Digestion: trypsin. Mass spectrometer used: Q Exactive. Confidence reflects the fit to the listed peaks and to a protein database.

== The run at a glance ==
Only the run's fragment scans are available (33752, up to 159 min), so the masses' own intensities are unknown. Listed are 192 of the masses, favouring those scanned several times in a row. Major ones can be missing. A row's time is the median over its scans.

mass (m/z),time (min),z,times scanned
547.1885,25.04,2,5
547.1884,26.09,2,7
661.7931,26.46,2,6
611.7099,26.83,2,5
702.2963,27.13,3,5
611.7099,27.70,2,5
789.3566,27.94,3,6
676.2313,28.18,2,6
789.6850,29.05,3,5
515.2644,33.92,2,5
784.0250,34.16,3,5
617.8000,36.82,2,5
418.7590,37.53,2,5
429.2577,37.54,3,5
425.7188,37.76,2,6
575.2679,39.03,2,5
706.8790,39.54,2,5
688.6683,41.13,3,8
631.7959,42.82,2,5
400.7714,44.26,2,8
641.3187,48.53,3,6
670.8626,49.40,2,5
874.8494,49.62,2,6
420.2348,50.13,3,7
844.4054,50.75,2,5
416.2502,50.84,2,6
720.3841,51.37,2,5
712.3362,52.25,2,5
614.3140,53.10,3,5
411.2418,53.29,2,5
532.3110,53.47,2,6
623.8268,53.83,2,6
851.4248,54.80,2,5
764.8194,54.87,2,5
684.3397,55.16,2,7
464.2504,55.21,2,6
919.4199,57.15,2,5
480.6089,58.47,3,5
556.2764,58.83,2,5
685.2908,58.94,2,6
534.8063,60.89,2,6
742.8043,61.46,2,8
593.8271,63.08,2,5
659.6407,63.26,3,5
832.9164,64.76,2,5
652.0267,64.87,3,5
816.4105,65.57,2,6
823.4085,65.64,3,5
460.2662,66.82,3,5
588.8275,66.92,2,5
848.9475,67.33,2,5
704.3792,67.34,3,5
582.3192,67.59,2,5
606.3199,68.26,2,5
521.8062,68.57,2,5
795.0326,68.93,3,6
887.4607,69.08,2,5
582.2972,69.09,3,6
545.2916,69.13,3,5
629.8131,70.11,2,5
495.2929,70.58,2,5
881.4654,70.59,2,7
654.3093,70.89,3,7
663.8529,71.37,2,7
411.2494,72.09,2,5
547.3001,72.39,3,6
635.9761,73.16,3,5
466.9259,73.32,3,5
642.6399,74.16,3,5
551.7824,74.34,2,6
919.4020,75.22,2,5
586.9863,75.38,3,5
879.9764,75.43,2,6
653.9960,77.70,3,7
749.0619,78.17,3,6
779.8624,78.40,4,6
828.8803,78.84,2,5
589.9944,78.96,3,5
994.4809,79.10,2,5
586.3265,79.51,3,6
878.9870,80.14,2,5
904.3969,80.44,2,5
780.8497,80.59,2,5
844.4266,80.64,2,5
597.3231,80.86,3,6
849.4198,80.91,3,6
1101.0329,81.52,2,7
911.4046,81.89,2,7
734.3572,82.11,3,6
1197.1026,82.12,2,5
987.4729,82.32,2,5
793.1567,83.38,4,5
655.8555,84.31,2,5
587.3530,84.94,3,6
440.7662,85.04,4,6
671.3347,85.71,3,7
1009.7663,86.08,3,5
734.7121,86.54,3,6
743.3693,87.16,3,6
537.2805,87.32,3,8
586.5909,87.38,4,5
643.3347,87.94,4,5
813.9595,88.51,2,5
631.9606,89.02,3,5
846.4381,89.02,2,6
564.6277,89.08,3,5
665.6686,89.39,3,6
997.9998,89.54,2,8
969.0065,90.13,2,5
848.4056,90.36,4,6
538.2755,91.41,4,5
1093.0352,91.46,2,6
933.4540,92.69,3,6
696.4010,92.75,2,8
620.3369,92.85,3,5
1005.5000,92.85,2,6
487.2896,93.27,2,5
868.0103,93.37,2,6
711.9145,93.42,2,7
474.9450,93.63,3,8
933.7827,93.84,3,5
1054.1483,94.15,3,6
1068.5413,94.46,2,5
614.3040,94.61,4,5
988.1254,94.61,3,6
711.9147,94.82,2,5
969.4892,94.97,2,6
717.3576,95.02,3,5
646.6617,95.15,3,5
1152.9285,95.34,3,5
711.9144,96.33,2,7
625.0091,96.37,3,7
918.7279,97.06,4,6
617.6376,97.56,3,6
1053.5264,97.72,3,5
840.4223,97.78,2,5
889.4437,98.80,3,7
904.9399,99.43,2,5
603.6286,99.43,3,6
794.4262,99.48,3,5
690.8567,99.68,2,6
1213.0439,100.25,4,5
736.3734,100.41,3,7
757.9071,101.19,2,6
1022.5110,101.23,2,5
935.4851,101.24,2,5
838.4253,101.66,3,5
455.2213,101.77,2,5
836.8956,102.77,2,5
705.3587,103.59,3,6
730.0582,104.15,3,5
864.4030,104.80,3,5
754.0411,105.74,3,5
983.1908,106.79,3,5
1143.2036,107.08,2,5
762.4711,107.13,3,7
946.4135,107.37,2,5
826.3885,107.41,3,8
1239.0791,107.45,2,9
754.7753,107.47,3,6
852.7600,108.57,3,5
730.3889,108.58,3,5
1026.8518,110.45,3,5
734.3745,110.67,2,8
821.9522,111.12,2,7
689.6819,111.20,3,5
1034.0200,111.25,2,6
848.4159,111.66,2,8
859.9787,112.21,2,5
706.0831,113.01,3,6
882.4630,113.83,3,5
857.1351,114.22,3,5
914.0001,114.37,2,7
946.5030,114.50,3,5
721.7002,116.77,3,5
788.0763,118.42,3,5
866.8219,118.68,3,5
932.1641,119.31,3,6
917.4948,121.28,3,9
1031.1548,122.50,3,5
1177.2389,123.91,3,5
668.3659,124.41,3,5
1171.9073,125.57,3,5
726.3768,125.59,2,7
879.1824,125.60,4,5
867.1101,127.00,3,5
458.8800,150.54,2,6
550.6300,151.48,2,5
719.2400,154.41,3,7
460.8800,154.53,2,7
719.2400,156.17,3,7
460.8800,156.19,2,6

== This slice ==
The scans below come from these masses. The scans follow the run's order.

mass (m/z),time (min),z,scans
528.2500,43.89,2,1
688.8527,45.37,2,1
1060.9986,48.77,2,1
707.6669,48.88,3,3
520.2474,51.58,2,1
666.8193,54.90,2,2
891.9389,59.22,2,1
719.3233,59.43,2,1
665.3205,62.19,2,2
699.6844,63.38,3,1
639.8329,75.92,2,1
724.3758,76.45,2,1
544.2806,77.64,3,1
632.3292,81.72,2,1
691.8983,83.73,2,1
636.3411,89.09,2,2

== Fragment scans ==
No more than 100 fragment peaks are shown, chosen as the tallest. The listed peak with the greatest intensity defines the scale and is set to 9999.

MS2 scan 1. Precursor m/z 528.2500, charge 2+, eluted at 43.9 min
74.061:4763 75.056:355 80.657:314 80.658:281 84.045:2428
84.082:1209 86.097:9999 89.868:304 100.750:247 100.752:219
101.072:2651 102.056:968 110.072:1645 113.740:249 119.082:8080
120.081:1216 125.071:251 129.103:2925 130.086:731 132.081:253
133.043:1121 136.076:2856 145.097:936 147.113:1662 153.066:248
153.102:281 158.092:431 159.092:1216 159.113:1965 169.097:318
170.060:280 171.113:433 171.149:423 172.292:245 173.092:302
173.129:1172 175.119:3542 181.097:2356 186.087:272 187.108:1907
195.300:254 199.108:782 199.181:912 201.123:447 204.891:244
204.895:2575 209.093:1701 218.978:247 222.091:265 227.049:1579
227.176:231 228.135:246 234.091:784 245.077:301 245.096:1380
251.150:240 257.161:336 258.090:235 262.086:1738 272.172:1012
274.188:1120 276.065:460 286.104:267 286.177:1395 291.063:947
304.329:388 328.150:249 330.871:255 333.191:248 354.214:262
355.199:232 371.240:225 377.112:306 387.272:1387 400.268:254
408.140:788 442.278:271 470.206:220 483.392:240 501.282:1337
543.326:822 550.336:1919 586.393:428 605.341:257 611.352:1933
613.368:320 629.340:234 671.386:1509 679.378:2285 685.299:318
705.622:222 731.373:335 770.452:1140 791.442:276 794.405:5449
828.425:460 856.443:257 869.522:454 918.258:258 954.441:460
Annotated peaks:
  74.061 a1+
  84.045 imm(E-H2O)
  86.097 imm(L/I)
  102.056 imm(E)
  133.043 imm(C(cam))
  136.076 imm(Y)
  158.092 y1-NH3+
  175.119 y1+
  234.091 a2+
  257.161 y2-NH3+
  262.086 b2+
  274.188 y2+
  377.112 b3+
  387.272 y3+
  408.140 int. DEY
  550.336 y4+
  679.378 y5+
  794.405 y6+
  954.441 y7+
Suggested sequence: TC(+57.02)DEYLVR - 90%

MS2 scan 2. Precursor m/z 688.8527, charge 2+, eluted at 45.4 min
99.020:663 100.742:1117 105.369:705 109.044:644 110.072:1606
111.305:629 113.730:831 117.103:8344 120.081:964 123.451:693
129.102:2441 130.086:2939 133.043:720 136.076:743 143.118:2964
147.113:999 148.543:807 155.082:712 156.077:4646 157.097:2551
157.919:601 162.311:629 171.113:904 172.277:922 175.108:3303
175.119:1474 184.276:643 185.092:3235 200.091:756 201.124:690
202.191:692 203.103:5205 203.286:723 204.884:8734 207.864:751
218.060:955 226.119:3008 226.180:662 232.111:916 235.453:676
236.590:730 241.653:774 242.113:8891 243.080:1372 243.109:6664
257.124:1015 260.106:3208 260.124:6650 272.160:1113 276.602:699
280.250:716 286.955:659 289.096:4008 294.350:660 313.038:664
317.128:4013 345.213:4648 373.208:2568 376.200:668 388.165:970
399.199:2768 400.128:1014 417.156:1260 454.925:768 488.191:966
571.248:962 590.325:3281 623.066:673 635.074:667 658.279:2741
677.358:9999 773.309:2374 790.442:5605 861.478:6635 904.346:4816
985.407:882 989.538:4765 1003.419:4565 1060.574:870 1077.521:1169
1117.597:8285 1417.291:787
Annotated peaks:
  133.043 imm(C(cam))
  175.119 y1+
  232.111 a2+
  257.124 int. GAQ
  260.106 b2+
  272.160 int. AIS
  289.096 int. C(+57.02)GA
  317.128 b3+
  388.165 b4+
  417.156 int. C(+57.02)GAQ
  590.325 y6+
  677.358 y7+
  790.442 y8+
  861.478 y9+
  989.538 y10+
  1060.574 y11+
  1117.597 y12+
Suggested sequence: VC(+57.02)GAQAISGTGSLR - 99%

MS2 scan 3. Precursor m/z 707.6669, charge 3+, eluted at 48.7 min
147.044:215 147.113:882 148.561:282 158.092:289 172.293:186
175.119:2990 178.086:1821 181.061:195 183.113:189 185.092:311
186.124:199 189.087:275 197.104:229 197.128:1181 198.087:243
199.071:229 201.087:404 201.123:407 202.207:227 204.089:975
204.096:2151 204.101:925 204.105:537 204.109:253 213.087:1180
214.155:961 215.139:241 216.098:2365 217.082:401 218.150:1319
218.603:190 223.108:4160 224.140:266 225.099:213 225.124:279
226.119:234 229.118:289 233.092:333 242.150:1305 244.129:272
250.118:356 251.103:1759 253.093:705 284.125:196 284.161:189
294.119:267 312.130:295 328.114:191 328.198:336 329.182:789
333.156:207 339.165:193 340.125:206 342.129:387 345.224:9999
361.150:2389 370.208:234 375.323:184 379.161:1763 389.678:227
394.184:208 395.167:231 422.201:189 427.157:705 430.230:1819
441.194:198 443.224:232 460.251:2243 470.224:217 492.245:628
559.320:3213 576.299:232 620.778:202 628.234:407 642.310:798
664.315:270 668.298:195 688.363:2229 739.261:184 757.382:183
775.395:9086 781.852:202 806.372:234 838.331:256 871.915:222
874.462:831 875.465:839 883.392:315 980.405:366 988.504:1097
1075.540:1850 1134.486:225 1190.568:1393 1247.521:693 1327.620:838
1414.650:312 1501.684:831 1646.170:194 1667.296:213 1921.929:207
Annotated peaks:
  158.092 y1-NH3+
  175.119 y1+
  189.087 int. SE-CO
  197.104 int. SH-CO
  198.087 int. SQ-H2O
  199.071 int. SE-H2O
  201.123 int. EV-CO
  214.155 int. QL-CO
  216.098 int. SQ
  217.082 int. SE
  223.108 a2+
  225.099 int. SH
  229.118 int. EV
  233.092 b2-H2O+
  242.150 int. QL
  251.103 b2+
  253.093 int. HD
  294.119 int. SSH-H2O
  312.130 int. SSH
  328.198 y3-NH3+
  329.182 int. SQL
  340.125 int. SHD
  345.224 y3+
  361.150 b3-H2O+
  370.208 int. QLQ
  379.161 b3+
  427.157 int. SSHD
  443.224 y4-NH3+
  460.251 y4+
  492.245 b4+
  559.320 y5+
  664.315 y12++
  688.363 y6+
  757.382 y7-H2O+
  775.395 y7+
  806.372 y15-H2O++
  871.915 y16++
  874.462 y8+
  875.465 y8+ isotope
  988.504 y9+
  1075.540 y10+
  1190.568 y11+
  1247.521 b11+
  1327.620 y12+
  1414.650 y13+
  1501.684 y14+
Suggested sequence: YSQLQSSHDSNVSEVDGLR - 99%

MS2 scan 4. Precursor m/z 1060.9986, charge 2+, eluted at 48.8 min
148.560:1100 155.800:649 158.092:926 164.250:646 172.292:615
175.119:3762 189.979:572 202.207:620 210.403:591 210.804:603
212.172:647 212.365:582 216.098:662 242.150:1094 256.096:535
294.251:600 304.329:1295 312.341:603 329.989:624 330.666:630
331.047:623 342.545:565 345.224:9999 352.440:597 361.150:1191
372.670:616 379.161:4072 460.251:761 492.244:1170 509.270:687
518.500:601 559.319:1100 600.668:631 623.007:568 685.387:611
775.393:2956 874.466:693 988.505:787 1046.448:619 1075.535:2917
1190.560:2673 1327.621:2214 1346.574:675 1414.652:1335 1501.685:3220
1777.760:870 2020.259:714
The same neutral mass as scan 3, in a different charge state and at about the same time. The peaks in common include that scan's y7+, y8+, y9+, y10+, y11+, y12+, y13+ and y14+.
Annotated peaks:
  158.092 y1-NH3+
  175.119 y1+
  216.098 int. SQ
  242.150 int. QL
  345.224 y3+
  361.150 b3-H2O+
  379.161 b3+
  460.251 y4+
  492.244 b4+
  559.319 y5+
  775.393 y7+
  874.466 y8+
  988.505 y9+
  1046.448 b9+
  1075.535 y10+
  1190.560 y11+
  1327.621 y12+
  1414.652 y13+
  1501.685 y14+
Suggested sequence: YSQLQSSHDSNVSEVDGLR - 99%

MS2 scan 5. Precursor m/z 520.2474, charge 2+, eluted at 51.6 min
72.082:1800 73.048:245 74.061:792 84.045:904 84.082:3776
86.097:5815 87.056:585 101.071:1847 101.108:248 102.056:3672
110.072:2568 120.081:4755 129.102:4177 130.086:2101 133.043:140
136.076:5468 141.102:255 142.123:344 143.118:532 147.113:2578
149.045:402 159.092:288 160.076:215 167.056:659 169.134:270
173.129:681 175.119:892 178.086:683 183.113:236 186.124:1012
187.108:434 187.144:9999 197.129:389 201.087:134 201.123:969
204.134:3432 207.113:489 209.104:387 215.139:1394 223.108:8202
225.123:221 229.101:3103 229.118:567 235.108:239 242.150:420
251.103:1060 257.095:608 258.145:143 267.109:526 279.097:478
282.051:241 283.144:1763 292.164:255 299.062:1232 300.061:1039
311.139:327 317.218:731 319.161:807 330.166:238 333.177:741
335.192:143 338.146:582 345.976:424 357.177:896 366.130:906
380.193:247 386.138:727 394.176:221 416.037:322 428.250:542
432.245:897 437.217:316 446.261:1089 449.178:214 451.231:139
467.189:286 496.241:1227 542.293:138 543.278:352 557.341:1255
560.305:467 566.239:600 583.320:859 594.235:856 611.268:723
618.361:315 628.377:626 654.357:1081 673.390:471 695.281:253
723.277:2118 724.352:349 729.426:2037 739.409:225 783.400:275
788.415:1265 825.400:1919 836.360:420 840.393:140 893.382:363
Annotated peaks:
  84.045 imm(E-H2O)
  84.082 imm(K-NH3)
  86.097 imm(L/I)
  101.108 imm(K)
  102.056 imm(E)
  110.072 imm(H)
  129.102 y1-H2O+
  130.086 y1-NH3+
  147.113 y1+
  186.124 y2-H2O+
  187.108 y2-NH3+
  204.134 y2+
  229.101 a2+
  257.095 b2+
  292.164 y5++
  317.218 y3+
  338.146 int. EAH
  380.193 int. HEI
  386.138 b3+
  428.250 y4-H2O+
  437.217 int. HEIG
  446.261 y4+
  451.231 int. LEAH
  467.189 int. EAHE
  566.239 a5+
  583.320 y5+
  594.235 b5+
  654.357 y6+
  695.281 a6+
  723.277 b6+
  783.400 y7+
  836.360 b7+
  893.382 b8+
Suggested sequence: C(+39.99)LEAHEIGK - 75%

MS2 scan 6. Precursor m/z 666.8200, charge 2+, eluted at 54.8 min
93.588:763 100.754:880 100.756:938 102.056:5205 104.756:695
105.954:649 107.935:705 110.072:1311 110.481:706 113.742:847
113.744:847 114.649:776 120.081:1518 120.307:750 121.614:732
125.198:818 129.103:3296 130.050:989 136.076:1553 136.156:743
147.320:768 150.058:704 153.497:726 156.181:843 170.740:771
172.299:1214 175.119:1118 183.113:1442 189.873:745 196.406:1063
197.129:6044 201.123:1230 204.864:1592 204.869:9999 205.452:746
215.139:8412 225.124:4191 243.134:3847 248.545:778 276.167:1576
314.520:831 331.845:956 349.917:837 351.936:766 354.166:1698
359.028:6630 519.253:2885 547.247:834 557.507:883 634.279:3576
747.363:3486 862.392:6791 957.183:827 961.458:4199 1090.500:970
Annotated peaks:
  102.056 a1+
  175.119 y1+
  215.139 a2+
  225.124 b2-H2O+
  243.134 b2+
  276.167 y2+
  354.166 b3-H2O+
  519.253 y4+
  634.279 y5+
  747.363 y6+
  862.392 y7+
  961.458 y8+
  1090.500 y9+
Suggested sequence: ELEVDLDNETR - 99%

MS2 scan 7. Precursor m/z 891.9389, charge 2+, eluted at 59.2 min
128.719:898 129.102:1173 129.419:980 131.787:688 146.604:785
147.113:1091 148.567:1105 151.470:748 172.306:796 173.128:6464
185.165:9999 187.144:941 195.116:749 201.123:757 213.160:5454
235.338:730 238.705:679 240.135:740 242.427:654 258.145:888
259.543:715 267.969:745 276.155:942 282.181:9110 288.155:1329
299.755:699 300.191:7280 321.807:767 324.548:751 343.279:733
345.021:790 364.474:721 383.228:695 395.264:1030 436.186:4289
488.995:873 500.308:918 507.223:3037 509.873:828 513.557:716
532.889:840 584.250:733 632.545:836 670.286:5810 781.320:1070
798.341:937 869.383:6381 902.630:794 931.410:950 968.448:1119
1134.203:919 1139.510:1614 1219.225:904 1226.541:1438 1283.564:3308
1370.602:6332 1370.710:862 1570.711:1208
Annotated peaks:
  129.102 y1-H2O+
  147.113 y1+
  173.128 int. SI-CO
  185.165 a2+
  201.123 int. SI
  213.160 b2+
  258.145 y2-H2O+
  276.155 y2+
  282.181 b3-H2O+
  288.155 int. SIS
  300.191 b3+
  395.264 b4-H2O+
  436.186 y3+
  500.308 b5+
  507.223 y4+
  670.286 y5+
  781.320 y6-NH3+
  798.341 y6+
  869.383 y7+
  968.448 y8+
  1139.510 y10+
  1226.541 y11+
  1283.564 y12+
  1370.602 y13+
  1570.711 y15+
Suggested sequence: LVSISGSGNVAQYAC(+57.02)EK - 99%

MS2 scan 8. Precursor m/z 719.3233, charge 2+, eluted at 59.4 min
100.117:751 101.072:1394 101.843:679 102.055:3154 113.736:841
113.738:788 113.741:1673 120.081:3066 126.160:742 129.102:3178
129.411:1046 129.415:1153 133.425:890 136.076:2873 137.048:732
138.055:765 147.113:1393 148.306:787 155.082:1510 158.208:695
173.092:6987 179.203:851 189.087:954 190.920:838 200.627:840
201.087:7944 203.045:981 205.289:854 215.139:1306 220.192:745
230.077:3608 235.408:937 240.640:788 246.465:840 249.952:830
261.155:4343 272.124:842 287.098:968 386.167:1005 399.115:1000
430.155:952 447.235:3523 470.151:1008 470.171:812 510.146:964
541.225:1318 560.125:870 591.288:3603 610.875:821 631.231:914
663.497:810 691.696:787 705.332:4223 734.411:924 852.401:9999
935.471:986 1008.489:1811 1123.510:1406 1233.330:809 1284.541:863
Annotated peaks:
  102.055 imm(E)
  120.081 imm(F)
  129.102 y1-H2O+
  147.113 y1+
  173.092 a2+
  201.087 b2+
  230.077 int. ND
  261.155 y3+
  272.124 int. DGV
  287.098 int. NDG
  386.167 int. NDGV
  430.155 b4+
  447.235 y4+
  470.151 b5-NH3+
  591.288 y6+
  705.332 y7+
  852.401 y8+
  1008.489 y10+
  1123.510 y11+
Suggested sequence: AENDGVFNGSWGGK - 99%

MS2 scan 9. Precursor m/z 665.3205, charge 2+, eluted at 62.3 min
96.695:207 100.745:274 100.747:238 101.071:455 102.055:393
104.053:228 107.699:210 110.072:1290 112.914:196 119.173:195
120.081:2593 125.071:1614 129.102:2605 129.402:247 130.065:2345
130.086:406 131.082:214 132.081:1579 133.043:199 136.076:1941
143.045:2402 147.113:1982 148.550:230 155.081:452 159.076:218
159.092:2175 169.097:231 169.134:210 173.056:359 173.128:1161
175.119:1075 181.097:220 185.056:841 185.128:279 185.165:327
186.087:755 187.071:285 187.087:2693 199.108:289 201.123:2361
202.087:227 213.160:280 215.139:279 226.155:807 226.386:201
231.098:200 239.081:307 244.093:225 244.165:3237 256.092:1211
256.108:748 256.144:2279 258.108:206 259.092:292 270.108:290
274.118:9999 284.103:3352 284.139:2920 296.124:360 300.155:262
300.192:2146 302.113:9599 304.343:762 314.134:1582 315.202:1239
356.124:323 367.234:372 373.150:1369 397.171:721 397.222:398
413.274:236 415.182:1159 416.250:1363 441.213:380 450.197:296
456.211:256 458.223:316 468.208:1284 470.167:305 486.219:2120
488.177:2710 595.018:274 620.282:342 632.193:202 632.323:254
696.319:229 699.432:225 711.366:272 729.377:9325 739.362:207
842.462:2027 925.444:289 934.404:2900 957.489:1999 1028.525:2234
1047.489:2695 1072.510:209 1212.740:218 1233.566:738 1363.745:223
Annotated peaks:
  129.102 y1-H2O+
  130.086 y1-NH3+
  147.113 y1+
  159.076 int. AD-CO
  159.092 imm(W)
  169.097 int. AP
  181.097 int. PT-H2O
  187.071 int. AD
  199.108 int. PT
  226.155 y2-H2O+
  244.165 y2+
  274.118 a2+
  284.103 b2-H2O+
  296.124 int. PTD-H2O
  300.155 int. ADI
  302.113 b2+
  314.134 int. PTD
  315.202 y3+
  373.150 b3+
  415.182 int. PTDT
  416.250 y4+
  470.167 b4-H2O+
  486.219 int. PTDTA
  488.177 b4+
  632.323 y6+
  711.366 y7-H2O+
  729.377 y7+
  842.462 y8+
  957.489 y9+
  1028.525 y10+
Suggested sequence: DWADIPTDTAPK - 99%

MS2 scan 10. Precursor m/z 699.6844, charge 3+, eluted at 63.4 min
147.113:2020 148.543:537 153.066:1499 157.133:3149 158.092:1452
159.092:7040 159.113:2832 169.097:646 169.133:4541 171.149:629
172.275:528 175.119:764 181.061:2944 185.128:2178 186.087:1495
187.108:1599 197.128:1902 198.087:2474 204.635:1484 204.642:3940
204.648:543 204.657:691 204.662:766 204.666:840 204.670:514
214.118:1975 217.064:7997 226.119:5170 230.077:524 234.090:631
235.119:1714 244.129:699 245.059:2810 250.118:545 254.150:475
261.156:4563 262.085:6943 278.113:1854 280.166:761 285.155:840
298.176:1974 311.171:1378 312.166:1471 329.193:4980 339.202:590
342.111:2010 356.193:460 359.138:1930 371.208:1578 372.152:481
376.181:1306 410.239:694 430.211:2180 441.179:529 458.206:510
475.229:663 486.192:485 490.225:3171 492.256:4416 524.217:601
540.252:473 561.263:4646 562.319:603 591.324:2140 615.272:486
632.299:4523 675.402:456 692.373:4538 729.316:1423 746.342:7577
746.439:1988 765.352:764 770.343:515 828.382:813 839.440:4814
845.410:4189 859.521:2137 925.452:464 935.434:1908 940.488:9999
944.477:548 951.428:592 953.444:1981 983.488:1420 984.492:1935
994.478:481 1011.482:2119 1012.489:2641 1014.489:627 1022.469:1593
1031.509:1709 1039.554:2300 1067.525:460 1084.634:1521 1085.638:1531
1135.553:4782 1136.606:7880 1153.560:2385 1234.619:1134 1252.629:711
Annotated peaks:
  147.113 y1+
  157.133 a2+
  159.092 imm(W)
  185.128 b2+
  244.129 y2-NH3+
  261.156 y2+
  285.155 int. VNA
  356.193 int. VNAA
  371.208 b3+
  372.152 int. AAND
  376.181 y3+
  490.225 y4+
  561.263 y5+
  615.272 y6-NH3+
  632.299 y6+
  729.316 y7-NH3+
  746.342 y7+
  828.382 y8-NH3+
  845.410 y8+
  925.452 a9+
  935.434 b9-H2O+
  944.477 y9+
  953.444 b9+
  1014.489 y10-NH3+
  1031.509 y10+
  1135.553 b11-H2O+
  1153.560 b11+
  1234.619 b12-H2O+
  1252.629 b12+
Suggested sequence: LAWVGHDSSISVVNAANDNK - 99%
Probably co-isolated: ETGRNPDVAAPQLALINTSK, charge 3, m/z 699.04; its peaks: y5+ 562.319, y6+ 675.402, y7+ 746.439, b7+ 770.343, y8+ 859.521, b10+ 1011.482, y10+ 1084.634

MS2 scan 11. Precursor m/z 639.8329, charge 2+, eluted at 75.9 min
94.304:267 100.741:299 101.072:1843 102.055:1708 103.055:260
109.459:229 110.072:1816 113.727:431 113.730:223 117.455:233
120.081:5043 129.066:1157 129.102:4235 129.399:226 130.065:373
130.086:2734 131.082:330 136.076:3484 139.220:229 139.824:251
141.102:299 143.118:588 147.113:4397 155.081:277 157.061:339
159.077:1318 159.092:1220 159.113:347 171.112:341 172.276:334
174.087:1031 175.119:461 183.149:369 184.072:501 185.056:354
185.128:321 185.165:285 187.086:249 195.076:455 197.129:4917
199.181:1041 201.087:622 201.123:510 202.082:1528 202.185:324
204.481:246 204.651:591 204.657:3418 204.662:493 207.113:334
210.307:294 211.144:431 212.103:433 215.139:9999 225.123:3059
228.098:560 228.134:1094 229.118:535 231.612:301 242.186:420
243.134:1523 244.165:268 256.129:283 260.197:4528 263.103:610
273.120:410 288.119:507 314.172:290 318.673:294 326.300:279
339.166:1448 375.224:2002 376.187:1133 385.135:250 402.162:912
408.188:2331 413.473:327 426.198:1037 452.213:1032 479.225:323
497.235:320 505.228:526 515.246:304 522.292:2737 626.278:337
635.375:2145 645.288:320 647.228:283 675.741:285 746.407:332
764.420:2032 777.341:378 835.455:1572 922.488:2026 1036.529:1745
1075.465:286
Annotated peaks:
  102.055 a1+
  120.081 imm(F)
  129.102 y1-H2O+
  130.086 y1-NH3+
  131.082 int. SA-CO
  147.113 y1+
  159.077 int. SA
  174.087 int. NS-CO
  184.072 int. NS-H2O
  201.087 int. AE
  201.123 int. DI-CO
  202.082 int. NS
  215.139 a2+
  225.123 b2-H2O+
  228.134 int. LN
  229.118 int. DI
  242.186 y2-H2O+
  243.134 b2+
  260.197 y2+
  263.103 int. FD
  273.120 int. NSA
  288.119 int. SAE
  314.172 int. AEI
  339.166 b3-H2O+
  375.224 y3+
  376.187 int. IFD
  402.162 int. NSAE
  426.198 b4-H2O+
  497.235 b5-H2O+
  505.228 int. EIFD
  515.246 b5+
  522.292 y4+
  626.278 b6-H2O+
  635.375 y5+
  746.407 y6-H2O+
  764.420 y6+
  835.455 y7+
  922.488 y8+
  1036.529 y9+
Suggested sequence: ELNSAEIFDIK - 99%

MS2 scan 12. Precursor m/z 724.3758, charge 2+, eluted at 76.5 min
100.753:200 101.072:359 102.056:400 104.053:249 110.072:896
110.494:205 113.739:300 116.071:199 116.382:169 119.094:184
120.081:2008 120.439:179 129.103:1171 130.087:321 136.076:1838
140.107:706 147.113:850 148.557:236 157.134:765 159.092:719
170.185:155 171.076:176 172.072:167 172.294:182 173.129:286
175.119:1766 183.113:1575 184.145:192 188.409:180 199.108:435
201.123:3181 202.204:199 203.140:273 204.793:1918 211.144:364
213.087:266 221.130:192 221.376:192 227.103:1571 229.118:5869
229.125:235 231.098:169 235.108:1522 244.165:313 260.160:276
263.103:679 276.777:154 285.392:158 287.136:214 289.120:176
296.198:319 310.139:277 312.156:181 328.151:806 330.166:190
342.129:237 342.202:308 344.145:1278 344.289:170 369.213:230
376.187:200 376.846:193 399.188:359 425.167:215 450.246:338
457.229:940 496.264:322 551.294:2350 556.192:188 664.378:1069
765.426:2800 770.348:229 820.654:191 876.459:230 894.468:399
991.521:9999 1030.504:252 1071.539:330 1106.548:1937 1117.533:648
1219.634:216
Annotated peaks:
  101.072 imm(Q)
  102.056 imm(E)
  120.081 imm(F)
  175.119 y1+
  199.108 int. PE-CO
  201.123 a2+
  213.087 int. DP
  227.103 int. PE
  229.118 b2+
  231.098 int. ET
  310.139 int. PET-H2O
  328.151 int. PET
  342.129 int. DPE
  342.202 b3+
  344.145 int. DID
  450.246 y3+
  457.229 b4+
  496.264 y8++
  551.294 y4+
  664.378 y5+
  765.426 y6+
  876.459 y7-H2O+
  894.468 y7+
  991.521 y8+
  1106.548 y9+
  1219.634 y10+
Suggested sequence: LDIDPETITFQR - 99%

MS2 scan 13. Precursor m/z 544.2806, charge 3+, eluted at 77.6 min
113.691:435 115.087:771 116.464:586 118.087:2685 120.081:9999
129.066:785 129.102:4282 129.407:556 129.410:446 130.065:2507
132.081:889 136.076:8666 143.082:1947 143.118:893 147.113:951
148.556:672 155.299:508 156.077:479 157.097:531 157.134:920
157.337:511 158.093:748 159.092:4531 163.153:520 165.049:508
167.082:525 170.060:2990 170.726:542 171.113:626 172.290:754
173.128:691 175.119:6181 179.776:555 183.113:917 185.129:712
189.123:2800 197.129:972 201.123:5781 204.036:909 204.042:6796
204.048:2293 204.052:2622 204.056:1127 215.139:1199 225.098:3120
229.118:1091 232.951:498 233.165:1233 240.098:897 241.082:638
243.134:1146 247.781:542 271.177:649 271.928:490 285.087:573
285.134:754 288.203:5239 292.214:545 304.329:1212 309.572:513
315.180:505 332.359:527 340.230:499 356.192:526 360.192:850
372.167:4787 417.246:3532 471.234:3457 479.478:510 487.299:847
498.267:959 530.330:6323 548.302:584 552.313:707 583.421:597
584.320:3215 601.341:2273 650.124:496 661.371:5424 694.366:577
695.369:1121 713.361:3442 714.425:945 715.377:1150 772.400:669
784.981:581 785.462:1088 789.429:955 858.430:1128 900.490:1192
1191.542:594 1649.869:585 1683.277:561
Annotated peaks:
  120.081 imm(F)
  158.093 y1-NH3+
  175.119 y1+
  225.098 b2+
  271.177 y2-NH3+
  288.203 y2+
  372.167 b3+
  417.246 y3+
  471.234 b4+
  530.330 y4+
  584.320 b5+
  661.371 y5+
  713.361 b6+
  772.400 y12++
  789.429 y6+
Suggested sequence: SHFVLEEQMLEIR - 99%

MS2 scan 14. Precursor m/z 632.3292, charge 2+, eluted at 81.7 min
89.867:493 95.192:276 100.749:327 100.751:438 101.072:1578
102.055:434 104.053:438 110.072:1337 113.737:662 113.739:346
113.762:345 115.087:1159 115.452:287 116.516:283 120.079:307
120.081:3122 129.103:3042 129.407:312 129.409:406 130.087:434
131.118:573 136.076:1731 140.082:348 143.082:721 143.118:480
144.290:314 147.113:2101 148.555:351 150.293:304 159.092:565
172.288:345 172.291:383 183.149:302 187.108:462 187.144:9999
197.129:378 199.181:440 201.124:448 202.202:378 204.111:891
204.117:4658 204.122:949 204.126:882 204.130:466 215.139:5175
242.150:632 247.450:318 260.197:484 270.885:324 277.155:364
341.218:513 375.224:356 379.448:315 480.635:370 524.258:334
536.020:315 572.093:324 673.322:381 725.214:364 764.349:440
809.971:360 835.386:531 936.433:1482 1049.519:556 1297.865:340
Annotated peaks:
  102.055 imm(E)
  104.053 imm(M)
  129.103 y1-H2O+
  130.087 y1-NH3+
  147.113 y1+
  187.144 a2+
  197.129 b2-H2O+
  215.139 b2+
  375.224 y3+
  764.349 y6+
  835.386 y7+
  936.433 y8+
  1049.519 y9+
Suggested sequence: TLITAMEELDK - 98%

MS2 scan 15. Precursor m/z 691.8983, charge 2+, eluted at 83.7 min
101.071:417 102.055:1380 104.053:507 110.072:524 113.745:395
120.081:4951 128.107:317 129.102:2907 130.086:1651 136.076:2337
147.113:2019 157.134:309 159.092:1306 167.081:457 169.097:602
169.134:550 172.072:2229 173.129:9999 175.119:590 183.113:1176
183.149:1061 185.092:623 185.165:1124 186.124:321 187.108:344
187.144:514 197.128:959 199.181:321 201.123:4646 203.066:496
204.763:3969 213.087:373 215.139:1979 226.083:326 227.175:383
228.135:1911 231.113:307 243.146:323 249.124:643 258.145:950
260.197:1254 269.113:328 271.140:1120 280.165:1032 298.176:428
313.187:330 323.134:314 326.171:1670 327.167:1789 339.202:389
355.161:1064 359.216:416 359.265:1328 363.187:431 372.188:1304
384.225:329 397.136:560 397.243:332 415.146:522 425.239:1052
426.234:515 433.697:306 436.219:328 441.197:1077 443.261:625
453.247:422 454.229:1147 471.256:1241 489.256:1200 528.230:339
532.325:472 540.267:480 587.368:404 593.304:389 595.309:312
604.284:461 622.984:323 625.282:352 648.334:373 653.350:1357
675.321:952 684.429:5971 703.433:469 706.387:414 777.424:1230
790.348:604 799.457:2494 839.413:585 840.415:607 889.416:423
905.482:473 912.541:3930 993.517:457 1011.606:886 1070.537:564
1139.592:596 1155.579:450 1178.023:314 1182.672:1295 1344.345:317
Annotated peaks:
  129.102 y1-H2O+
  130.086 y1-NH3+
  147.113 y1+
  172.072 int. GN
  173.129 a2+
  183.113 b2-H2O+
  185.092 int. DP-CO
  201.123 b2+
  213.087 int. DP
  258.145 b3+
  260.197 y2+
  271.140 int. GNV
  326.171 int. IDP
  355.161 b4-NH3+
  359.265 y3+
  372.188 b4+
  384.225 int. LGNV
  425.239 int. VIDP
  441.197 int. DPID
  443.261 a5+
  453.247 b5-H2O+
  454.229 b5-NH3+
  471.256 b5+
  684.429 y6+
  799.457 y7+
  912.541 y8+
  1011.606 y9+
  1182.672 y11+
Suggested sequence: SLGNVIDPIDVIK - 99%

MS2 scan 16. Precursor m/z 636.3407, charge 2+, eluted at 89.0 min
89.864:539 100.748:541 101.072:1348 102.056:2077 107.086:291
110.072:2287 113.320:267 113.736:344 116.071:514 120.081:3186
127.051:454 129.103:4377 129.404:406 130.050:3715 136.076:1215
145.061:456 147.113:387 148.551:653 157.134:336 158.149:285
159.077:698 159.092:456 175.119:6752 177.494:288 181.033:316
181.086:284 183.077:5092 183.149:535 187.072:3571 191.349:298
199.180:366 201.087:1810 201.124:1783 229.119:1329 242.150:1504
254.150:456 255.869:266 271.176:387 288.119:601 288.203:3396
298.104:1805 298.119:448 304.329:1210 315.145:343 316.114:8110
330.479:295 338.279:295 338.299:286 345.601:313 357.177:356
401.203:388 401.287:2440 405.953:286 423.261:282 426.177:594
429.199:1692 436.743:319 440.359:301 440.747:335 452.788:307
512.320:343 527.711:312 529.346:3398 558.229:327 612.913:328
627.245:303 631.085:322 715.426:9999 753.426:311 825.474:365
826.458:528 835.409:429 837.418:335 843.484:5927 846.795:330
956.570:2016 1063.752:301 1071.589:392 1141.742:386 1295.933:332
Annotated peaks:
  101.072 imm(Q)
  102.056 a1+
  130.050 b1+
  159.077 int. AD-CO
  159.092 imm(W)
  175.119 y1+
  183.077 b2-H2O+
  187.072 int. AD
  201.087 b2+
  201.124 int. DL-CO
  229.119 int. DL
  242.150 int. LQ
  271.176 y2-NH3+
  288.119 a3+
  288.203 y2+
  298.104 b3-H2O+
  315.145 int. QW
  316.114 b3+
  357.177 int. DLQ
  401.203 a4+
  401.287 y3+
  429.199 b4+
  512.320 y4-NH3+
  529.346 y4+
  715.426 y5+
  826.458 y6-NH3+
  843.484 y6+
  956.570 y7+
  1071.589 y8+
Suggested sequence: (+42.01)-SADLQWQILR - 99%

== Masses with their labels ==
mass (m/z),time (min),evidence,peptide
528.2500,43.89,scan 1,TC(+57.02)DEYLVR
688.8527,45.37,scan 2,VC(+57.02)GAQAISGTGSLR
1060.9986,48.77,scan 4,YSQLQSSHDSNVSEVDGLR
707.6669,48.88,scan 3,YSQLQSSHDSNVSEVDGLR
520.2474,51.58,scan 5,C(+39.99)LEAHEIGK (uncertain)
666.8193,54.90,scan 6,ELEVDLDNETR
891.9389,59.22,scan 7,LVSISGSGNVAQYAC(+57.02)EK
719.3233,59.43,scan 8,AENDGVFNGSWGGK
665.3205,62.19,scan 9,DWADIPTDTAPK
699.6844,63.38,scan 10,LAWVGHDSSISVVNAANDNK
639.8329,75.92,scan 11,ELNSAEIFDIK
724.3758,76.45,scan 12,LDIDPETITFQR
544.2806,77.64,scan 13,SHFVLEEQMLEIR
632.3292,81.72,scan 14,TLITAMEELDK
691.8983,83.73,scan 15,SLGNVIDPIDVIK
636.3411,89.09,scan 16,(+42.01)-SADLQWQILR